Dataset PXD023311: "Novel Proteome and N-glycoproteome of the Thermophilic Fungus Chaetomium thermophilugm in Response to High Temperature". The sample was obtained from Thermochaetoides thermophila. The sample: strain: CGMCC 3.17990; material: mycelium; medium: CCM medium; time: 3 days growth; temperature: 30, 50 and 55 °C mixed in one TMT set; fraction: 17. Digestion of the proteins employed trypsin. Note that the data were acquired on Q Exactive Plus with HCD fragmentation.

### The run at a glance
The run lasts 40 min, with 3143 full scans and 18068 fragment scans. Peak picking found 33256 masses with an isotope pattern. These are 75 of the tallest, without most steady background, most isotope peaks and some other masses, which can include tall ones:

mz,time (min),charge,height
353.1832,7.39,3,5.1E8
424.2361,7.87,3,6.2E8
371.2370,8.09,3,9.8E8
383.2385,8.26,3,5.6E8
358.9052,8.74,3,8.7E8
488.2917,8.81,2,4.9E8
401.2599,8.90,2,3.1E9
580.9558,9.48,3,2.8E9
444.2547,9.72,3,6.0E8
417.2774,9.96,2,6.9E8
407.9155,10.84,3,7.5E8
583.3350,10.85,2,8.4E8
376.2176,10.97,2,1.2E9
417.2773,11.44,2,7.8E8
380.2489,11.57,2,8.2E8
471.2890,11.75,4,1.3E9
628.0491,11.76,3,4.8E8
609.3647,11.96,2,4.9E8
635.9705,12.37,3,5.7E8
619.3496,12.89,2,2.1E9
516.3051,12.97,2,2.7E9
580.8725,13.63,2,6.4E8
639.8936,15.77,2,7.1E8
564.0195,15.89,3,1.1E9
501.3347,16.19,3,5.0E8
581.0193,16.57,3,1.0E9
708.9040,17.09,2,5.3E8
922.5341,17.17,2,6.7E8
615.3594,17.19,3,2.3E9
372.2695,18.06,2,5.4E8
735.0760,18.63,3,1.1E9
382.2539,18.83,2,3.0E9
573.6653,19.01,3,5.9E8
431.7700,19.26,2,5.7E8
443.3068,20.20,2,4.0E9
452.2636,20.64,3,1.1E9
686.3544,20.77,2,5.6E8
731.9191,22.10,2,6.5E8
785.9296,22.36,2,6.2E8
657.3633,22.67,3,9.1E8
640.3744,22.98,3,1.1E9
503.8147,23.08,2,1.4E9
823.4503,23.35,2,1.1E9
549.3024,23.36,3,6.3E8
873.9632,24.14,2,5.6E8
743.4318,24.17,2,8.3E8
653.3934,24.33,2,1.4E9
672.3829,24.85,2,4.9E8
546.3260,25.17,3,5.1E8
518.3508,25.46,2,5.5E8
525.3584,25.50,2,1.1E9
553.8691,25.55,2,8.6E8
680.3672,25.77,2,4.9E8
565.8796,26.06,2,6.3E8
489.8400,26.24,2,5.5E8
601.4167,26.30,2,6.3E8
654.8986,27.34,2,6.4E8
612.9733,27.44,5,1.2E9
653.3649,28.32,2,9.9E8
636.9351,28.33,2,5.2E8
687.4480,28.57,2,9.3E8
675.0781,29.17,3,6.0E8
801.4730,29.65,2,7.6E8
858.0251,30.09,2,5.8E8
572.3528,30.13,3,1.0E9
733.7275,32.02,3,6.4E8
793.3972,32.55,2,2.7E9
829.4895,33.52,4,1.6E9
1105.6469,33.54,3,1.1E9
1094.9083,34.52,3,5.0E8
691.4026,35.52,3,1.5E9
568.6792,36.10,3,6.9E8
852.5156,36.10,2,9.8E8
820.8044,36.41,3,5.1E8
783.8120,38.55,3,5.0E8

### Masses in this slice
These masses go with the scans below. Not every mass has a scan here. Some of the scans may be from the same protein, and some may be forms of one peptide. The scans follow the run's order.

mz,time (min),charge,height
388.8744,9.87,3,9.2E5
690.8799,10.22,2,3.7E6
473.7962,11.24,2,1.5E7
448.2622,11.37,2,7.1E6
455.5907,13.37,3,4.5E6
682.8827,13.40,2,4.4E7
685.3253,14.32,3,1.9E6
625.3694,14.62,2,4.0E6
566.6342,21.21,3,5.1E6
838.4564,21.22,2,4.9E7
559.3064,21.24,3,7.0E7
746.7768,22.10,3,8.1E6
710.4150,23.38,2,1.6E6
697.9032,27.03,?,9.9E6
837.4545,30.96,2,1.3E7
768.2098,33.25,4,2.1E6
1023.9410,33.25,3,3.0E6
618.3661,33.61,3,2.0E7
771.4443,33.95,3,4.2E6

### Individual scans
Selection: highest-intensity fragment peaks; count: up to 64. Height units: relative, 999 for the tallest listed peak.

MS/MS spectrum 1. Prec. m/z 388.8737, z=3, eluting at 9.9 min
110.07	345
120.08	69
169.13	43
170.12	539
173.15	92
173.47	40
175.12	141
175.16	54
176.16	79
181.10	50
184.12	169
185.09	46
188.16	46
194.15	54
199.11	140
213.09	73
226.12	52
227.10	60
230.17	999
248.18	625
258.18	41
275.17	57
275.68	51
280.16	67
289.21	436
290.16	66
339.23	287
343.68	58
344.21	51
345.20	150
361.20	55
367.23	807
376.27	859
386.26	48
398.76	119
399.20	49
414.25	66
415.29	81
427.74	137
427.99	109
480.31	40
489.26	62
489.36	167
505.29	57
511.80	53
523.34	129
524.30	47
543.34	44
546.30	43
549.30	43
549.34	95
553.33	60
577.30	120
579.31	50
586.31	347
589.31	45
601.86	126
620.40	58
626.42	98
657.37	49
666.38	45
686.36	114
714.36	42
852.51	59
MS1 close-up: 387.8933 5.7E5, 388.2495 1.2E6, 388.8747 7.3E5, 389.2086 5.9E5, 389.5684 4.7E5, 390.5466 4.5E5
Likeliest peptide: (+229.16)-HPDPQWR, probability 0.50
Source protein: Uncharacterized protein (CTHT_0061880, G0SFF7, Chaetomium thermophilum), if the peptide is right
Assigned peaks: 175.12 [y1] | 361.20 [y2] | 489.26 [y3] | 586.31 [y4] | 367.23 [b1] | 184.12 [b1 2+] | 579.31 [b3] | 290.16 [b3 2+] | 339.23 [a1] | 110.07 [imm H] | 230.17 [whole tag]

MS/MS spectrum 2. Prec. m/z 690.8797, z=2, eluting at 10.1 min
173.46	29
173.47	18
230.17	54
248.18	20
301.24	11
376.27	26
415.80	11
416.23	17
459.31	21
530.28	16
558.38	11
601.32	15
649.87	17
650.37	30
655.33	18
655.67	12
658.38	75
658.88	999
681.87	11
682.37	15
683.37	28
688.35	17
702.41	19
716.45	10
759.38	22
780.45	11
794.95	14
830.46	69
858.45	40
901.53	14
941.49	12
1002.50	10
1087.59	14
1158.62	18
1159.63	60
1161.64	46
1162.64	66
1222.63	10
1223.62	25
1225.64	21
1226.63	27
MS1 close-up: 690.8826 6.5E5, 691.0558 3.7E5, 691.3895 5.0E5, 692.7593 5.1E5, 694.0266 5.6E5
Likeliest peptide: (+229.16)-GENASAVM(+15.99)K(+229.16), probability 0.90
Source protein: asparagine--tRNA ligase (CTHT_0069950, G0SHG6, Chaetomium thermophilum)
Assigned peaks: 376.27 [y1] | 780.45 [y5] | 416.23 [b2] | 530.28 [b3] | 601.32 [b4] | 688.35 [b5] | 759.38 [b6] | 858.45 [b7] | 459.31 [y2-CH4SO] | 558.38 [y3-CH4SO] | 716.45 [y5-CH4SO] | 901.53 [y7-CH4SO] | 941.49 [b8-CH4SO] | 830.46 [a7] | 658.88 [precursor-CH4SO 2+] | 681.87 [precursor-H2O 2+] | 682.37 [precursor-NH3 2+] | 230.17 [whole tag]

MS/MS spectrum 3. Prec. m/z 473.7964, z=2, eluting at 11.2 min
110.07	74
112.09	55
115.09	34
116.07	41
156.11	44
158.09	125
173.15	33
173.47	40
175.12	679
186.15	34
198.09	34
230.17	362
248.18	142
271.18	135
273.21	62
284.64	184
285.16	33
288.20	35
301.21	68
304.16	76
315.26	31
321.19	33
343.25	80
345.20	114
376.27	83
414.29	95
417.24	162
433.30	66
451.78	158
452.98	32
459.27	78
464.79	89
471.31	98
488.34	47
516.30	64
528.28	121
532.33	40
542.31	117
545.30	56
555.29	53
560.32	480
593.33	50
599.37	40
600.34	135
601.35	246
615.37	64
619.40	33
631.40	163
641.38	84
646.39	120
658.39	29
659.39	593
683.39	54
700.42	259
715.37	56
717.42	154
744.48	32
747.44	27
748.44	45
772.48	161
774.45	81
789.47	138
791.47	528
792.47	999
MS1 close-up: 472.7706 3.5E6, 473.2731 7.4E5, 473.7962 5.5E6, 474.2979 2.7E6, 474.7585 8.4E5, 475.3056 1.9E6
Likeliest peptide: (+229.16)-AGTTVLR, probability 0.95
Source protein: Succinate dehydrogenase cytochrome-like protein (CTHT_0027650, G0S771, Chaetomium thermophilum)
Assigned peaks: 175.12 [y1] | 288.20 [y2] | 646.39 [y6] | 301.21 [b1] | 459.27 [b3] | 560.32 [b4] | 659.39 [b5] | 772.48 [b6] | 158.09 [y1-NH3] | 271.18 [y2-NH3] | 542.31 [b4-H2O] | 641.38 [b5-H2O] | 273.21 [a1] | 532.33 [a4] | 631.40 [a5] | 744.48 [a6] | 464.79 [precursor-H2O 2+] | 112.09 [imm R-NH3] | 230.17 [whole tag]

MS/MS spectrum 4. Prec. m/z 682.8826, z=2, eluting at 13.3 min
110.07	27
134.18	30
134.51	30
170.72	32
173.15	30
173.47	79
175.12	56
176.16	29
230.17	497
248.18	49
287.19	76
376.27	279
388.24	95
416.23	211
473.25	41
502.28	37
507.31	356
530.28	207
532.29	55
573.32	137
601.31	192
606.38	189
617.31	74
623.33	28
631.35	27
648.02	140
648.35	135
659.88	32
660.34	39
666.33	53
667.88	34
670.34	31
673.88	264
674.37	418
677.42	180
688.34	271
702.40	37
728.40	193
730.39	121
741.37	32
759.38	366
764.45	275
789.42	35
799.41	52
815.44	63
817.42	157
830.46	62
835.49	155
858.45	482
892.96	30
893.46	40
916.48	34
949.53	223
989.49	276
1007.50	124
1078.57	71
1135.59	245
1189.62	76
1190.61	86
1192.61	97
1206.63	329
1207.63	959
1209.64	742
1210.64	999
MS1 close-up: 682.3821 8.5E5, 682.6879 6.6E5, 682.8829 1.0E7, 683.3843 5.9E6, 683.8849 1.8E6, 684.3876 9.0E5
Compared with scan 2, the neutral mass is about 15.99 Da lighter. Recurring here: scan 2's b2, b3, b4, b5, b6, b7 and y1. Shifted by that mass: that scan's y5 to 764.45.
Likeliest peptide: (+229.16)-GENASAVMK(+229.16), probability 0.99
Source protein: asparagine--tRNA ligase (CTHT_0069950, G0SHG6, Chaetomium thermophilum)
Assigned peaks: 376.27 [y1] | 507.31 [y2] | 606.38 [y3] | 677.42 [y4] | 764.45 [y5] | 835.49 [y6] | 949.53 [y7] | 1078.57 [y8] | 287.19 [b1] | 416.23 [b2] | 530.28 [b3] | 601.31 [b4] | 688.34 [b5] | 759.38 [b6] | 858.45 [b7] | 989.49 [b8] | 670.34 [b5-H2O] | 741.37 [b6-H2O] | 388.24 [a2] | 502.28 [a3] | 573.32 [a4] | 830.46 [a7] | 673.88 [precursor-H2O 2+] | 674.37 [precursor-NH3 2+] | 230.17 [whole tag]
Probably co-isolated: (+229.16)-DQSGLSPTNTSPVTAQGR/3 at m/z 682.35, with 175.12 [y1] | 532.29 [y5] | 617.31 [b4] | 631.35 [y6] | 728.40 [y7] | 730.39 [b5] | 815.44 [y8] | 817.42 [b6] | 916.48 [y9]

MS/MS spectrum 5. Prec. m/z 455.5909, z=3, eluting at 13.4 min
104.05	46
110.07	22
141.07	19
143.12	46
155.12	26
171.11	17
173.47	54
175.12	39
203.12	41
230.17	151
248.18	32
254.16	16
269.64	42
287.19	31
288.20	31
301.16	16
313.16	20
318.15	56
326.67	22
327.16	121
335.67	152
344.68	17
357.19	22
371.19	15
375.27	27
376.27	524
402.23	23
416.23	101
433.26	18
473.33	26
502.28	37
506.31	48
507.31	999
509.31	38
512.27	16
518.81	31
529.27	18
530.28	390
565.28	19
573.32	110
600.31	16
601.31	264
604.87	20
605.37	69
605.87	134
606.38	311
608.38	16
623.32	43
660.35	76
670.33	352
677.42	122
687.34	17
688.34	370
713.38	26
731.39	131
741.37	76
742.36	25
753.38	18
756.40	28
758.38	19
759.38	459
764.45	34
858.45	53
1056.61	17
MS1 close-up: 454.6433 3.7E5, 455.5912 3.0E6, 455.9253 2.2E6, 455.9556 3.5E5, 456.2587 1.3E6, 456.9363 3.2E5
The same neutral mass as scan 4, in a different charge state and at about the same time. The peaks in common include scan 4's b5, b6, b7, y1, y2, y3, y4 and y5.
Likeliest peptide: (+229.16)-GENASAVMK(+229.16), probability 0.99
Source protein: asparagine--tRNA ligase (CTHT_0069950, G0SHG6, Chaetomium thermophilum)
Assigned peaks: 376.27 [y1] | 507.31 [y2] | 254.16 [y2 2+] | 606.38 [y3] | 677.42 [y4] | 764.45 [y5] | 287.19 [b1] | 416.23 [b2] | 530.28 [b3] | 601.31 [b4] | 688.34 [b5] | 759.38 [b6] | 858.45 [b7] | 512.27 [b3-H2O] | 670.33 [b5-H2O] | 741.37 [b6-H2O] | 502.28 [a3] | 573.32 [a4] | 660.35 [a5] | 731.39 [a6] | 143.12 [internal AV-CO] | 171.11 [internal AV] | 104.05 [imm M] | 230.17 [whole tag]

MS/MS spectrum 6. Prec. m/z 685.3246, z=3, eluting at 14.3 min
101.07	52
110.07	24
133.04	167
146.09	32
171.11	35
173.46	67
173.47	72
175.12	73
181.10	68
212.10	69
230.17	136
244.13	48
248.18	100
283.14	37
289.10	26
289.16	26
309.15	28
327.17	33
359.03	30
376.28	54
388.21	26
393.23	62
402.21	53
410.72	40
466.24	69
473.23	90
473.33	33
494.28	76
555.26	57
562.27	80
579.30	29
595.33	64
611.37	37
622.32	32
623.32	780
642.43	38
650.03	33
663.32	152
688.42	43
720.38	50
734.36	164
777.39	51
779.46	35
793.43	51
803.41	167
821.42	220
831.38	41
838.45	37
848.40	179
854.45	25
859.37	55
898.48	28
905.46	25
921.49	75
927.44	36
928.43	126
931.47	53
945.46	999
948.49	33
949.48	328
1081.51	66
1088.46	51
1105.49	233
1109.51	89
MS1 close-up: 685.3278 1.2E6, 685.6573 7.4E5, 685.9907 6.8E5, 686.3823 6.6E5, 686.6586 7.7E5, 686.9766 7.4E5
Likeliest peptide: (+229.16)-YTEPTQC(+57.02)PNATC(+57.02)LNR, probability 0.99
Source protein: DNA replication licensing factor MCM6 (CTHT_0039220, G0S3X5, Chaetomium thermophilum)
Assigned peaks: 175.12 [y1] | 289.16 [y2] | 562.27 [y4] | 663.32 [y5] | 734.36 [y6] | 848.40 [y7] | 945.46 [y8] | 473.23 [y8 2+] | 1105.49 [y9] | 831.38 [y14 2+] | 393.23 [b1] | 494.28 [b2] | 623.32 [b3] | 720.38 [b4] | 821.42 [b5] | 949.48 [b6] | 1109.51 [b7] | 927.44 [y8-H2O] | 928.43 [y8-NH3] | 1088.46 [y9-NH3] | 803.41 [b5-H2O] | 931.47 [b6-H2O] | 595.33 [a3] | 793.43 [a5] | 921.49 [a6] | 1081.51 [a7] | 212.10 [internal PN] | 283.14 [internal PNA] | 289.10 [internal QC(+57.02)] | 309.15 [internal PTQ-H2O] | 327.17 [internal PTQ] | 101.07 [imm Q] | 133.04 [imm C(cam)] | 230.17 [whole tag]

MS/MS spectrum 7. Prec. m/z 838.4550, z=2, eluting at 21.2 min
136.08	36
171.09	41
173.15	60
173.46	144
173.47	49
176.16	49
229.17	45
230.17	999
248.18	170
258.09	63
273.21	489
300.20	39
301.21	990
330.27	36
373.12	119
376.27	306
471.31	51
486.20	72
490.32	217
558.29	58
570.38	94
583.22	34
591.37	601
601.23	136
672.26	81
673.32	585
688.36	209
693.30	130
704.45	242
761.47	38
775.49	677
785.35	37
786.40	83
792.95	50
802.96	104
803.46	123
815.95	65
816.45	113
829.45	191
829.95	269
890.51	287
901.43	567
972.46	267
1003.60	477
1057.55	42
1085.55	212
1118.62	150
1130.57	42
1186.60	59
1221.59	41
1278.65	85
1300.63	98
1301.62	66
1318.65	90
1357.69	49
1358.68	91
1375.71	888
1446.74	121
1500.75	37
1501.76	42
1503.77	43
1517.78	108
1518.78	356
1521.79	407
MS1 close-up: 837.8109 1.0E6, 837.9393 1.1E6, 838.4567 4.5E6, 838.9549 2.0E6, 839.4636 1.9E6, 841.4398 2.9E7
Likeliest peptide: (+229.16)-APC(+57.02)DLDAITNK(+229.16), probability 0.99
Source protein: asparagine--tRNA ligase (CTHT_0069950, G0SHG6, Chaetomium thermophilum)
Assigned peaks: 376.27 [y1] | 490.32 [y2] | 591.37 [y3] | 704.45 [y4] | 775.49 [y5] | 890.51 [y6] | 1003.60 [y7] | 1118.62 [y8] | 1278.65 [y9] | 1375.71 [y10] | 688.36 [y10 2+] | 301.21 [b1] | 558.29 [b3] | 673.32 [b4] | 786.40 [b5] | 901.43 [b6] | 972.46 [b7] | 1085.55 [b8] | 1186.60 [b9] | 1300.63 [b10] | 1357.69 [y10-H2O] | 1358.68 [y10-NH3] | 273.21 [a1] | 1057.55 [a8] | 829.45 [precursor-H2O 2+] | 829.95 [precursor-NH3 2+] | 258.09 [internal PC(+57.02)] | 373.12 [internal PC(+57.02)D] | 486.20 [internal PC(+57.02)DL] | 601.23 [internal PC(+57.02)DLD] | 672.26 [internal PC(+57.02)DLDA] | 230.17 [whole tag]

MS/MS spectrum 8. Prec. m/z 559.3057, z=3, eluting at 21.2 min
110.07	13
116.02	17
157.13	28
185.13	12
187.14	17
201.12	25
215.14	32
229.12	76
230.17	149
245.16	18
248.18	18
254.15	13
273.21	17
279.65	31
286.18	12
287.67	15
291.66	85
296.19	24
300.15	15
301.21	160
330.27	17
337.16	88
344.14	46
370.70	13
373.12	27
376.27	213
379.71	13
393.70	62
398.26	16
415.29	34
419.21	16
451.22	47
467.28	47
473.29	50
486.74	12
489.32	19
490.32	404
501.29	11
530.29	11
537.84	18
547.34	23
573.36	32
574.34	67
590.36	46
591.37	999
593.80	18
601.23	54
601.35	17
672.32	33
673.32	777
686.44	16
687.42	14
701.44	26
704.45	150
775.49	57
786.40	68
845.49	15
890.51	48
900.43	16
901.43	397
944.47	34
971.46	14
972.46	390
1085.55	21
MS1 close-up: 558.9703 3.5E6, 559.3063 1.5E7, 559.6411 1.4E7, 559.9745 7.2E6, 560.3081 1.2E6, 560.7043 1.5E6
Same neutral mass as scan 7, in a different charge state and at about the same time. Shared peaks include scan 7's b7, b8, y1, y2, y3, y4, y5 and y6.
Likeliest peptide: (+229.16)-APC(+57.02)DLDAITNK(+229.16), probability 0.99
Source protein: asparagine--tRNA ligase (CTHT_0069950, G0SHG6, Chaetomium thermophilum)
Assigned peaks: 376.27 [y1] | 490.32 [y2] | 591.37 [y3] | 296.19 [y3 2+] | 704.45 [y4] | 775.49 [y5] | 890.51 [y6] | 301.21 [b1] | 398.26 [b2] | 673.32 [b4] | 786.40 [b5] | 901.43 [b6] | 972.46 [b7] | 1085.55 [b8] | 473.29 [y2-NH3] | 573.36 [y3-H2O] | 574.34 [y3-NH3] | 287.67 [y3-NH3 2+] | 686.44 [y4-H2O] | 687.42 [y4-NH3] | 273.21 [a1] | 530.29 [a3] | 944.47 [a7] | 157.13 [internal AI-CO] | 185.13 [internal AI] | 187.14 [internal IT-CO] | 201.12 [internal DL-CO] | 215.14 [internal IT] | 229.12 [internal DL] | 286.18 [internal AIT] | 300.15 [internal LDA] | 344.14 [internal DLD] | 373.12 [internal PC(+57.02)D] | 601.23 [internal PC(+57.02)DLD] | 230.17 [whole tag]

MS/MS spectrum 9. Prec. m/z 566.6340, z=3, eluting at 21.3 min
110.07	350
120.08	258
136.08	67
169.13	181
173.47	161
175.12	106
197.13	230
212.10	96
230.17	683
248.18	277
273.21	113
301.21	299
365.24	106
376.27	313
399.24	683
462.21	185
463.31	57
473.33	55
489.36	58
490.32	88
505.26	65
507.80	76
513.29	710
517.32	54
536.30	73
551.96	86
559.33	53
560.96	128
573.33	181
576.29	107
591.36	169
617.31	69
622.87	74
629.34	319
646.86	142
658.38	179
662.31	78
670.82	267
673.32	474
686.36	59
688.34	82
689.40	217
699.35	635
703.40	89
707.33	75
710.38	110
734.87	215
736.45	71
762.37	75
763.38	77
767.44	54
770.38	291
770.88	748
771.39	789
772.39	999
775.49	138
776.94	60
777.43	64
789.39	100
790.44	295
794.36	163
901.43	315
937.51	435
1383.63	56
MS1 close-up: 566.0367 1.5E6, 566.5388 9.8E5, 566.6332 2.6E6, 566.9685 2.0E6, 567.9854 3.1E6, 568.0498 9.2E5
Compared with scan 7, the neutral mass is about 21.98 Da heavier. Shared peaks include that scan's b1, b4, y1, y2, y3 and y5. Shifted by that mass, divided by the ion's charge: scan 7's y10 2+ to 699.35.
Likeliest peptide: (+229.16)-APC(+57.02)DLDAITNK(+229.16) with a sodium ion in place of a proton (+21.982 Da); the site is not settled, probability 0.90
Source protein: asparagine--tRNA ligase (CTHT_0069950, G0SHG6, Chaetomium thermophilum)
Assigned peaks: 376.27 [y1] | 490.32 [y2] | 591.36 [y3] | 775.49 [y5] | 513.29 [y7 2+] | 699.35 [y10 2+] | 301.21 [b1] | 673.32 [b4] | 273.21 [a1] | 560.96 [precursor-NH3 3+] | 230.17 [whole tag]

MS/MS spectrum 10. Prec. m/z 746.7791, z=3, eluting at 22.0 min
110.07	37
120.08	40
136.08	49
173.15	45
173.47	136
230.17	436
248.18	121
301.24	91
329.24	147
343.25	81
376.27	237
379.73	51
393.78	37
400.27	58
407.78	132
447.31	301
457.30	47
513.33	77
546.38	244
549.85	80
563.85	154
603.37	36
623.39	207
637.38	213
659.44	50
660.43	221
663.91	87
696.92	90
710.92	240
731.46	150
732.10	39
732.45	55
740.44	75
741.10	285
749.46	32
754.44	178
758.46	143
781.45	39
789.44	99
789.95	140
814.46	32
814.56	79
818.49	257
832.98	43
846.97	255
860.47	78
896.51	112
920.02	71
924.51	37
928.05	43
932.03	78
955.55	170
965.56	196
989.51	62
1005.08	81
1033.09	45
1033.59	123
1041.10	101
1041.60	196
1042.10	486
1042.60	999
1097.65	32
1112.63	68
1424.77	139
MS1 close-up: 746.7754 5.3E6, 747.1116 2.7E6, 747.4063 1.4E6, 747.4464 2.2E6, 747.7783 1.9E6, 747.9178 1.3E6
Likeliest peptide: (+229.16)-VAGK(+229.16)PNTFFSANVAK(+229.16), probability 0.99
Source protein: Succinate dehydrogenase cytochrome-like protein (CTHT_0027650, G0S771, Chaetomium thermophilum)
Assigned peaks: 376.27 [y1] | 447.31 [y2] | 546.38 [y3] | 660.43 [y4] | 731.46 [y5] | 818.49 [y6] | 965.56 [y7] | 1112.63 [y8] | 1424.77 [y11] | 920.02 [y13 2+] | 955.55 [y14 2+] | 329.24 [b1] | 400.27 [b2] | 457.30 [b3] | 814.56 [b4] | 407.78 [b4 2+] | 513.33 [b6 2+] | 563.85 [b7 2+] | 637.38 [b8 2+] | 710.92 [b9 2+] | 754.44 [b10 2+] | 789.95 [b11 2+] | 846.97 [b12 2+] | 896.51 [b13 2+] | 932.03 [b14 2+] | 781.45 [b11-NH3 2+] | 301.24 [a1] | 741.10 [precursor-NH3 3+] | 120.08 [imm F] | 230.17 [whole tag]

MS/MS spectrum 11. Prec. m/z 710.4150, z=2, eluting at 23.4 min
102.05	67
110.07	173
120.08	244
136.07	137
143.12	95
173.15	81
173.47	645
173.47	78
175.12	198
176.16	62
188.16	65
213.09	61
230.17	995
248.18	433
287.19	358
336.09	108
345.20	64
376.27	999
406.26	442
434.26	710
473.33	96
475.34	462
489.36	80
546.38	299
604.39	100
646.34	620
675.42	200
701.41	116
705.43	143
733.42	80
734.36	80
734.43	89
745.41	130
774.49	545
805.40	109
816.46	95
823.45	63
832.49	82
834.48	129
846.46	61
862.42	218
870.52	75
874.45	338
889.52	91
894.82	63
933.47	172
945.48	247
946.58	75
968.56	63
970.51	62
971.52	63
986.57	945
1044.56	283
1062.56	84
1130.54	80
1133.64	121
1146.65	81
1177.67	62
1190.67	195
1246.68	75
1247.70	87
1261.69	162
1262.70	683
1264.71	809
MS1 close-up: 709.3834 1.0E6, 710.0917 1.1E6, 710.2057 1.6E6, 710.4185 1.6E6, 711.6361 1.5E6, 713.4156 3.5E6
Likeliest peptide: (+229.16)-GFPDVEAVK(+229.16), probability 0.99
Source protein: Putative rab guanyl-nucleotide exchange factor (CTHT_0000130, G0RXR6, Chaetomium thermophilum)
Assigned peaks: 376.27 [y1] | 475.34 [y2] | 546.38 [y3] | 675.42 [y4] | 774.49 [y5] | 889.52 [y6] | 986.57 [y7] | 1133.64 [y8] | 287.19 [b1] | 434.26 [b2] | 646.34 [b4] | 745.41 [b5] | 874.45 [b6] | 945.48 [b7] | 1044.56 [b8] | 968.56 [y7-H2O] | 406.26 [a2] | 846.46 [a6] | 701.41 [precursor-H2O 2+] | 213.09 [internal PD] | 102.05 [imm E] | 120.08 [imm F] | 230.17 [whole tag]

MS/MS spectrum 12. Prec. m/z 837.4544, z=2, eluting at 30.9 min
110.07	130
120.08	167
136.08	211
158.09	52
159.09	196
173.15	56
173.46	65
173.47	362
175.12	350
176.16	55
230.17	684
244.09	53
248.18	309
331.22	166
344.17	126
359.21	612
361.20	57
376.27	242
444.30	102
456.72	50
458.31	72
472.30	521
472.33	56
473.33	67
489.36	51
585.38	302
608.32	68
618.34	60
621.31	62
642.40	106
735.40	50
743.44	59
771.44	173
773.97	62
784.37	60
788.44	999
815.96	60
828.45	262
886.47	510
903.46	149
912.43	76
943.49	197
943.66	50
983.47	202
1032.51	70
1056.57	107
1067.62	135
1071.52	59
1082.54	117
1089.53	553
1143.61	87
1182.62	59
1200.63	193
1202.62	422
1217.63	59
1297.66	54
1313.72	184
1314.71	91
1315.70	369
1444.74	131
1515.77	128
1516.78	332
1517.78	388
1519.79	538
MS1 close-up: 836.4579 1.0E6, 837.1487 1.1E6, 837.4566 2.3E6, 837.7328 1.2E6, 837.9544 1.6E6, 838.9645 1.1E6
Likeliest peptide: (+229.16)-EIIGEDGISGLWR, probability 0.99
Source protein: Peroxisomal adenine nucleotide transporter 1 (CTHT_0027420, G0S748, Chaetomium thermophilum)
Assigned peaks: 175.12 [y1] | 361.20 [y2] | 618.34 [y5] | 788.44 [y7] | 903.46 [y8] | 1032.51 [y9] | 1089.53 [y10] | 1202.62 [y11] | 1315.70 [y12] | 359.21 [b1] | 472.30 [b2] | 585.38 [b3] | 642.40 [b4] | 771.44 [b5] | 886.47 [b6] | 943.49 [b7] | 1056.57 [b8] | 1143.61 [b9] | 1200.63 [b10] | 158.09 [y1-NH3] | 344.17 [y2-NH3] | 1071.52 [y10-H2O] | 1182.62 [b10-H2O] | 331.22 [a1] | 444.30 [a2] | 743.44 [a5] | 828.45 [precursor-H2O 2+] | 159.09 [imm W] | 230.17 [whole tag]

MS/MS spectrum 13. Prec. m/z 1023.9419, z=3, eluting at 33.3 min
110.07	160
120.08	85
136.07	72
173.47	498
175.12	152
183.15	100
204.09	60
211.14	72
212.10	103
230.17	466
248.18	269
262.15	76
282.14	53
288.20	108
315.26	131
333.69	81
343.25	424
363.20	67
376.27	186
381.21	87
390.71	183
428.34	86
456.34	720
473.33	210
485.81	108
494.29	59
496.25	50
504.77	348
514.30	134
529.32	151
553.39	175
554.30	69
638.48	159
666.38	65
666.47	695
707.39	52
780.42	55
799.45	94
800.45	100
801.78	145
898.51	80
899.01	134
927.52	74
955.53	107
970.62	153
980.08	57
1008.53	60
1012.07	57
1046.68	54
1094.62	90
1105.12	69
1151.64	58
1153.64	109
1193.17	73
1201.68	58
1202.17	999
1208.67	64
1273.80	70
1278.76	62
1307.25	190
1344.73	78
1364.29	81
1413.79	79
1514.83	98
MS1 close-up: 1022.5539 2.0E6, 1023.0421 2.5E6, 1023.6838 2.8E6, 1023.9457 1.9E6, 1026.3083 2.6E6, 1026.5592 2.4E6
Likeliest peptide: (+229.16)-LLPIPPSVLGGPLATGEAADK(+229.16)VPELR at M+1, probability 0.99
Source protein: Putative rab guanyl-nucleotide exchange factor (CTHT_0000130, G0RXR6, Chaetomium thermophilum)
Assigned peaks: 175.12 [y1] | 288.20 [y2] | 514.30 [y4] | 970.62 [y6] | 485.81 [y6 2+] | 1413.79 [y11] | 707.39 [y11 2+] | 1514.83 [y12] | 898.51 [y15 2+] | 955.53 [y17 2+] | 1012.07 [y18 2+] | 1105.12 [y20 2+] | 1153.64 [y21 2+] | 1202.17 [y22 2+] | 1307.25 [y24 2+] | 343.25 [b1] | 456.34 [b2] | 553.39 [b3] | 666.47 [b4] | 1046.68 [b8] | 1273.80 [b11] | 1193.17 [y22-H2O 2+] | 315.26 [a1] | 428.34 [a2] | 638.48 [a4] | 183.15 [internal LP-CO] | 211.14 [internal LP] | 212.10 [internal GGP] | 282.14 [internal PPS] | 381.21 [internal PPSV] | 494.29 [internal PPSVL] | 230.17 [whole tag] | 899.01 [y15 2+ M+1]

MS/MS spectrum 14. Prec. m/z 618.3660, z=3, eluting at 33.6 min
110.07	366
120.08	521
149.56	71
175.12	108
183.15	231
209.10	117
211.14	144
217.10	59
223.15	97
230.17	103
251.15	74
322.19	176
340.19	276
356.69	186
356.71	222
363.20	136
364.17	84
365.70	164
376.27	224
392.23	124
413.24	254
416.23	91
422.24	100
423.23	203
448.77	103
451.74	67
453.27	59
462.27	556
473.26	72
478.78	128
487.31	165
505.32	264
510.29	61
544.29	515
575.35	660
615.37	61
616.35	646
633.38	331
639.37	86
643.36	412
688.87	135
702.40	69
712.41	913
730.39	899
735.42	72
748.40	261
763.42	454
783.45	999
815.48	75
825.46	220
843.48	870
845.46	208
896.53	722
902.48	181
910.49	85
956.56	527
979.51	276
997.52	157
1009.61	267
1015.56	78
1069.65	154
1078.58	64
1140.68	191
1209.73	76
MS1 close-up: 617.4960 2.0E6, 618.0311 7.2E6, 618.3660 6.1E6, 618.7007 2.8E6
Likeliest peptide: (+229.16)-ADGAVSLLLAHIVSTR at M+1, probability 0.99
Source protein: Arylalkylamine N-acetyltransferase-like protein (CTHT_0029640, G0S8E9, Chaetomium thermophilum)
Assigned peaks: 175.12 [y1] | 363.20 [y3] | 462.27 [y4] | 575.35 [y5] | 712.41 [y6] | 356.71 [y6 2+] | 783.45 [y7] | 392.23 [y7 2+] | 896.53 [y8] | 448.77 [y8 2+] | 1009.61 [y9] | 1209.73 [y11] | 416.23 [b2] | 473.26 [b3] | 544.29 [b4] | 643.36 [b5] | 730.39 [b6] | 843.48 [b7] | 956.56 [b8] | 1069.65 [b9] | 1140.68 [b10] | 639.37 [b11 2+] | 825.46 [b7-H2O] | 615.37 [a5] | 702.40 [a6] | 815.48 [a7] | 209.10 [internal AH] | 223.15 [internal HI-CO] | 251.15 [internal HI] | 322.19 [internal LAH] | 110.07 [imm H] | 230.17 [whole tag]

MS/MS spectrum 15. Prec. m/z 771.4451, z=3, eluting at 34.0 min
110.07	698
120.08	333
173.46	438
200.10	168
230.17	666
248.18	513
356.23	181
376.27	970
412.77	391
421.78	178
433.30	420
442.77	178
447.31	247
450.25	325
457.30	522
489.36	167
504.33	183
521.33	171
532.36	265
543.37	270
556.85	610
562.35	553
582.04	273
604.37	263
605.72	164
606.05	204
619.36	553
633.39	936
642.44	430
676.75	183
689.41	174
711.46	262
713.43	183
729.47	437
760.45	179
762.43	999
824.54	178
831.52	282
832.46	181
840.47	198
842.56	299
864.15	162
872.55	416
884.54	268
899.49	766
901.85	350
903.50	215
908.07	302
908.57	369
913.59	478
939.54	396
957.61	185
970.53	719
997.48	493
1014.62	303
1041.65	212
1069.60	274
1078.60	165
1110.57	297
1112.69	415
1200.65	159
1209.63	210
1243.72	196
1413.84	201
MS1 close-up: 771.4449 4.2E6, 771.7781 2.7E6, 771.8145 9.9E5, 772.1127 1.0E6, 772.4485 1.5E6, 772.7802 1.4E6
Likeliest peptide: (+229.16)-TVIVSLAQAMVAHEAWK(+229.16), probability 0.99
Source protein: DNA ligase (CTHT_0069830, G0SHF4, Chaetomium thermophilum)
Assigned peaks: 376.27 [y1] | 562.35 [y2] | 633.39 [y3] | 762.43 [y4] | 899.49 [y5] | 450.25 [y5 2+] | 970.53 [y6] | 1069.60 [y7] | 1200.65 [y8] | 543.37 [b3] | 642.44 [b4] | 729.47 [b5] | 842.56 [b6] | 913.59 [b7] | 1041.65 [b8] | 1112.69 [b9] | 1243.72 [b10] | 1413.84 [b12] | 840.47 [b14 2+] | 711.46 [b5-H2O] | 824.54 [b6-H2O] | 200.10 [internal AQ] | 110.07 [imm H] | 230.17 [whole tag]

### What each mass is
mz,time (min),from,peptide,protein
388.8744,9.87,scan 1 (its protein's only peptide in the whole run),(+229.16)-HPDPQWR (uncertain),"Uncharacterized protein (G0SFF7), if the peptide is right (rests on one peptide)"
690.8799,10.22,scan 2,(+229.16)-GENASAVM(+15.99)K(+229.16),asparagine--tRNA ligase (G0SHG6)
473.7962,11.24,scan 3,(+229.16)-AGTTVLR,Succinate dehydrogenase cytochrome-like protein (G0S771)
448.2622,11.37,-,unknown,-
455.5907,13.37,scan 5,(+229.16)-GENASAVMK(+229.16),asparagine--tRNA ligase (G0SHG6)
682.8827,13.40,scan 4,(+229.16)-GENASAVMK(+229.16),asparagine--tRNA ligase (G0SHG6)
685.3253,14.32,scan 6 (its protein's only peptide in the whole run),(+229.16)-YTEPTQC(+57.02)PNATC(+57.02)LNR,DNA replication licensing factor MCM6 (G0S3X5) (rests on one peptide)
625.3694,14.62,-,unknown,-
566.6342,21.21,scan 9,(+229.16)-APC(+57.02)DLDAITNK(+229.16) + a sodium ion in place of a proton (+21.982 Da) (site open),asparagine--tRNA ligase (G0SHG6)
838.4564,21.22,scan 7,(+229.16)-APC(+57.02)DLDAITNK(+229.16),asparagine--tRNA ligase (G0SHG6)
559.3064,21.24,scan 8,(+229.16)-APC(+57.02)DLDAITNK(+229.16),asparagine--tRNA ligase (G0SHG6)
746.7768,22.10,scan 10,(+229.16)-VAGK(+229.16)PNTFFSANVAK(+229.16),Succinate dehydrogenase cytochrome-like protein (G0S771)
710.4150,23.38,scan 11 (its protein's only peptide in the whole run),(+229.16)-GFPDVEAVK(+229.16),Putative rab guanyl-nucleotide exchange factor (G0RXR6) (rests on one peptide)
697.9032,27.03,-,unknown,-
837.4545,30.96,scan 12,(+229.16)-EIIGEDGISGLWR,Peroxisomal adenine nucleotide transporter 1 (G0S748)
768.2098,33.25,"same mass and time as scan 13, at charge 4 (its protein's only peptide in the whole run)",(+229.16)-LLPIPPSVLGGPLATGEAADK(+229.16)VPELR at M+1,Putative rab guanyl-nucleotide exchange factor (G0RXR6) (rests on one peptide)
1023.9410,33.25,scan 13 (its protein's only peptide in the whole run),(+229.16)-LLPIPPSVLGGPLATGEAADK(+229.16)VPELR at M+1,Putative rab guanyl-nucleotide exchange factor (G0RXR6) (rests on one peptide)
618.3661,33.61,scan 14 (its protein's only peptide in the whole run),(+229.16)-ADGAVSLLLAHIVSTR at M+1,Arylalkylamine N-acetyltransferase-like protein (G0S8E9) (rests on one peptide)
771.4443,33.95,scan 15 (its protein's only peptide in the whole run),(+229.16)-TVIVSLAQAMVAHEAWK(+229.16),DNA ligase (G0SHF4) (rests on one peptide)

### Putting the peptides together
- Scans 2, 4, 5, 7, 8 and 9: 2 peptides of asparagine--tRNA ligase (CTHT_0069950, G0SHG6, Chaetomium thermophilum). These scans cover residues 243-253 and 275-283 of its 587 residues.
- Scans 3 and 10: 2 peptides of Succinate dehydrogenase cytochrome-like protein (CTHT_0027650, G0S771, Chaetomium thermophilum). These scans cover residues 6-12 and 14-28 of its 188 residues.
- Scans 11 and 13: 2 peptides of Putative rab guanyl-nucleotide exchange factor (CTHT_0000130, G0RXR6, Chaetomium thermophilum). These scans cover residues 581-606 and 852-860 of its 1545 residues.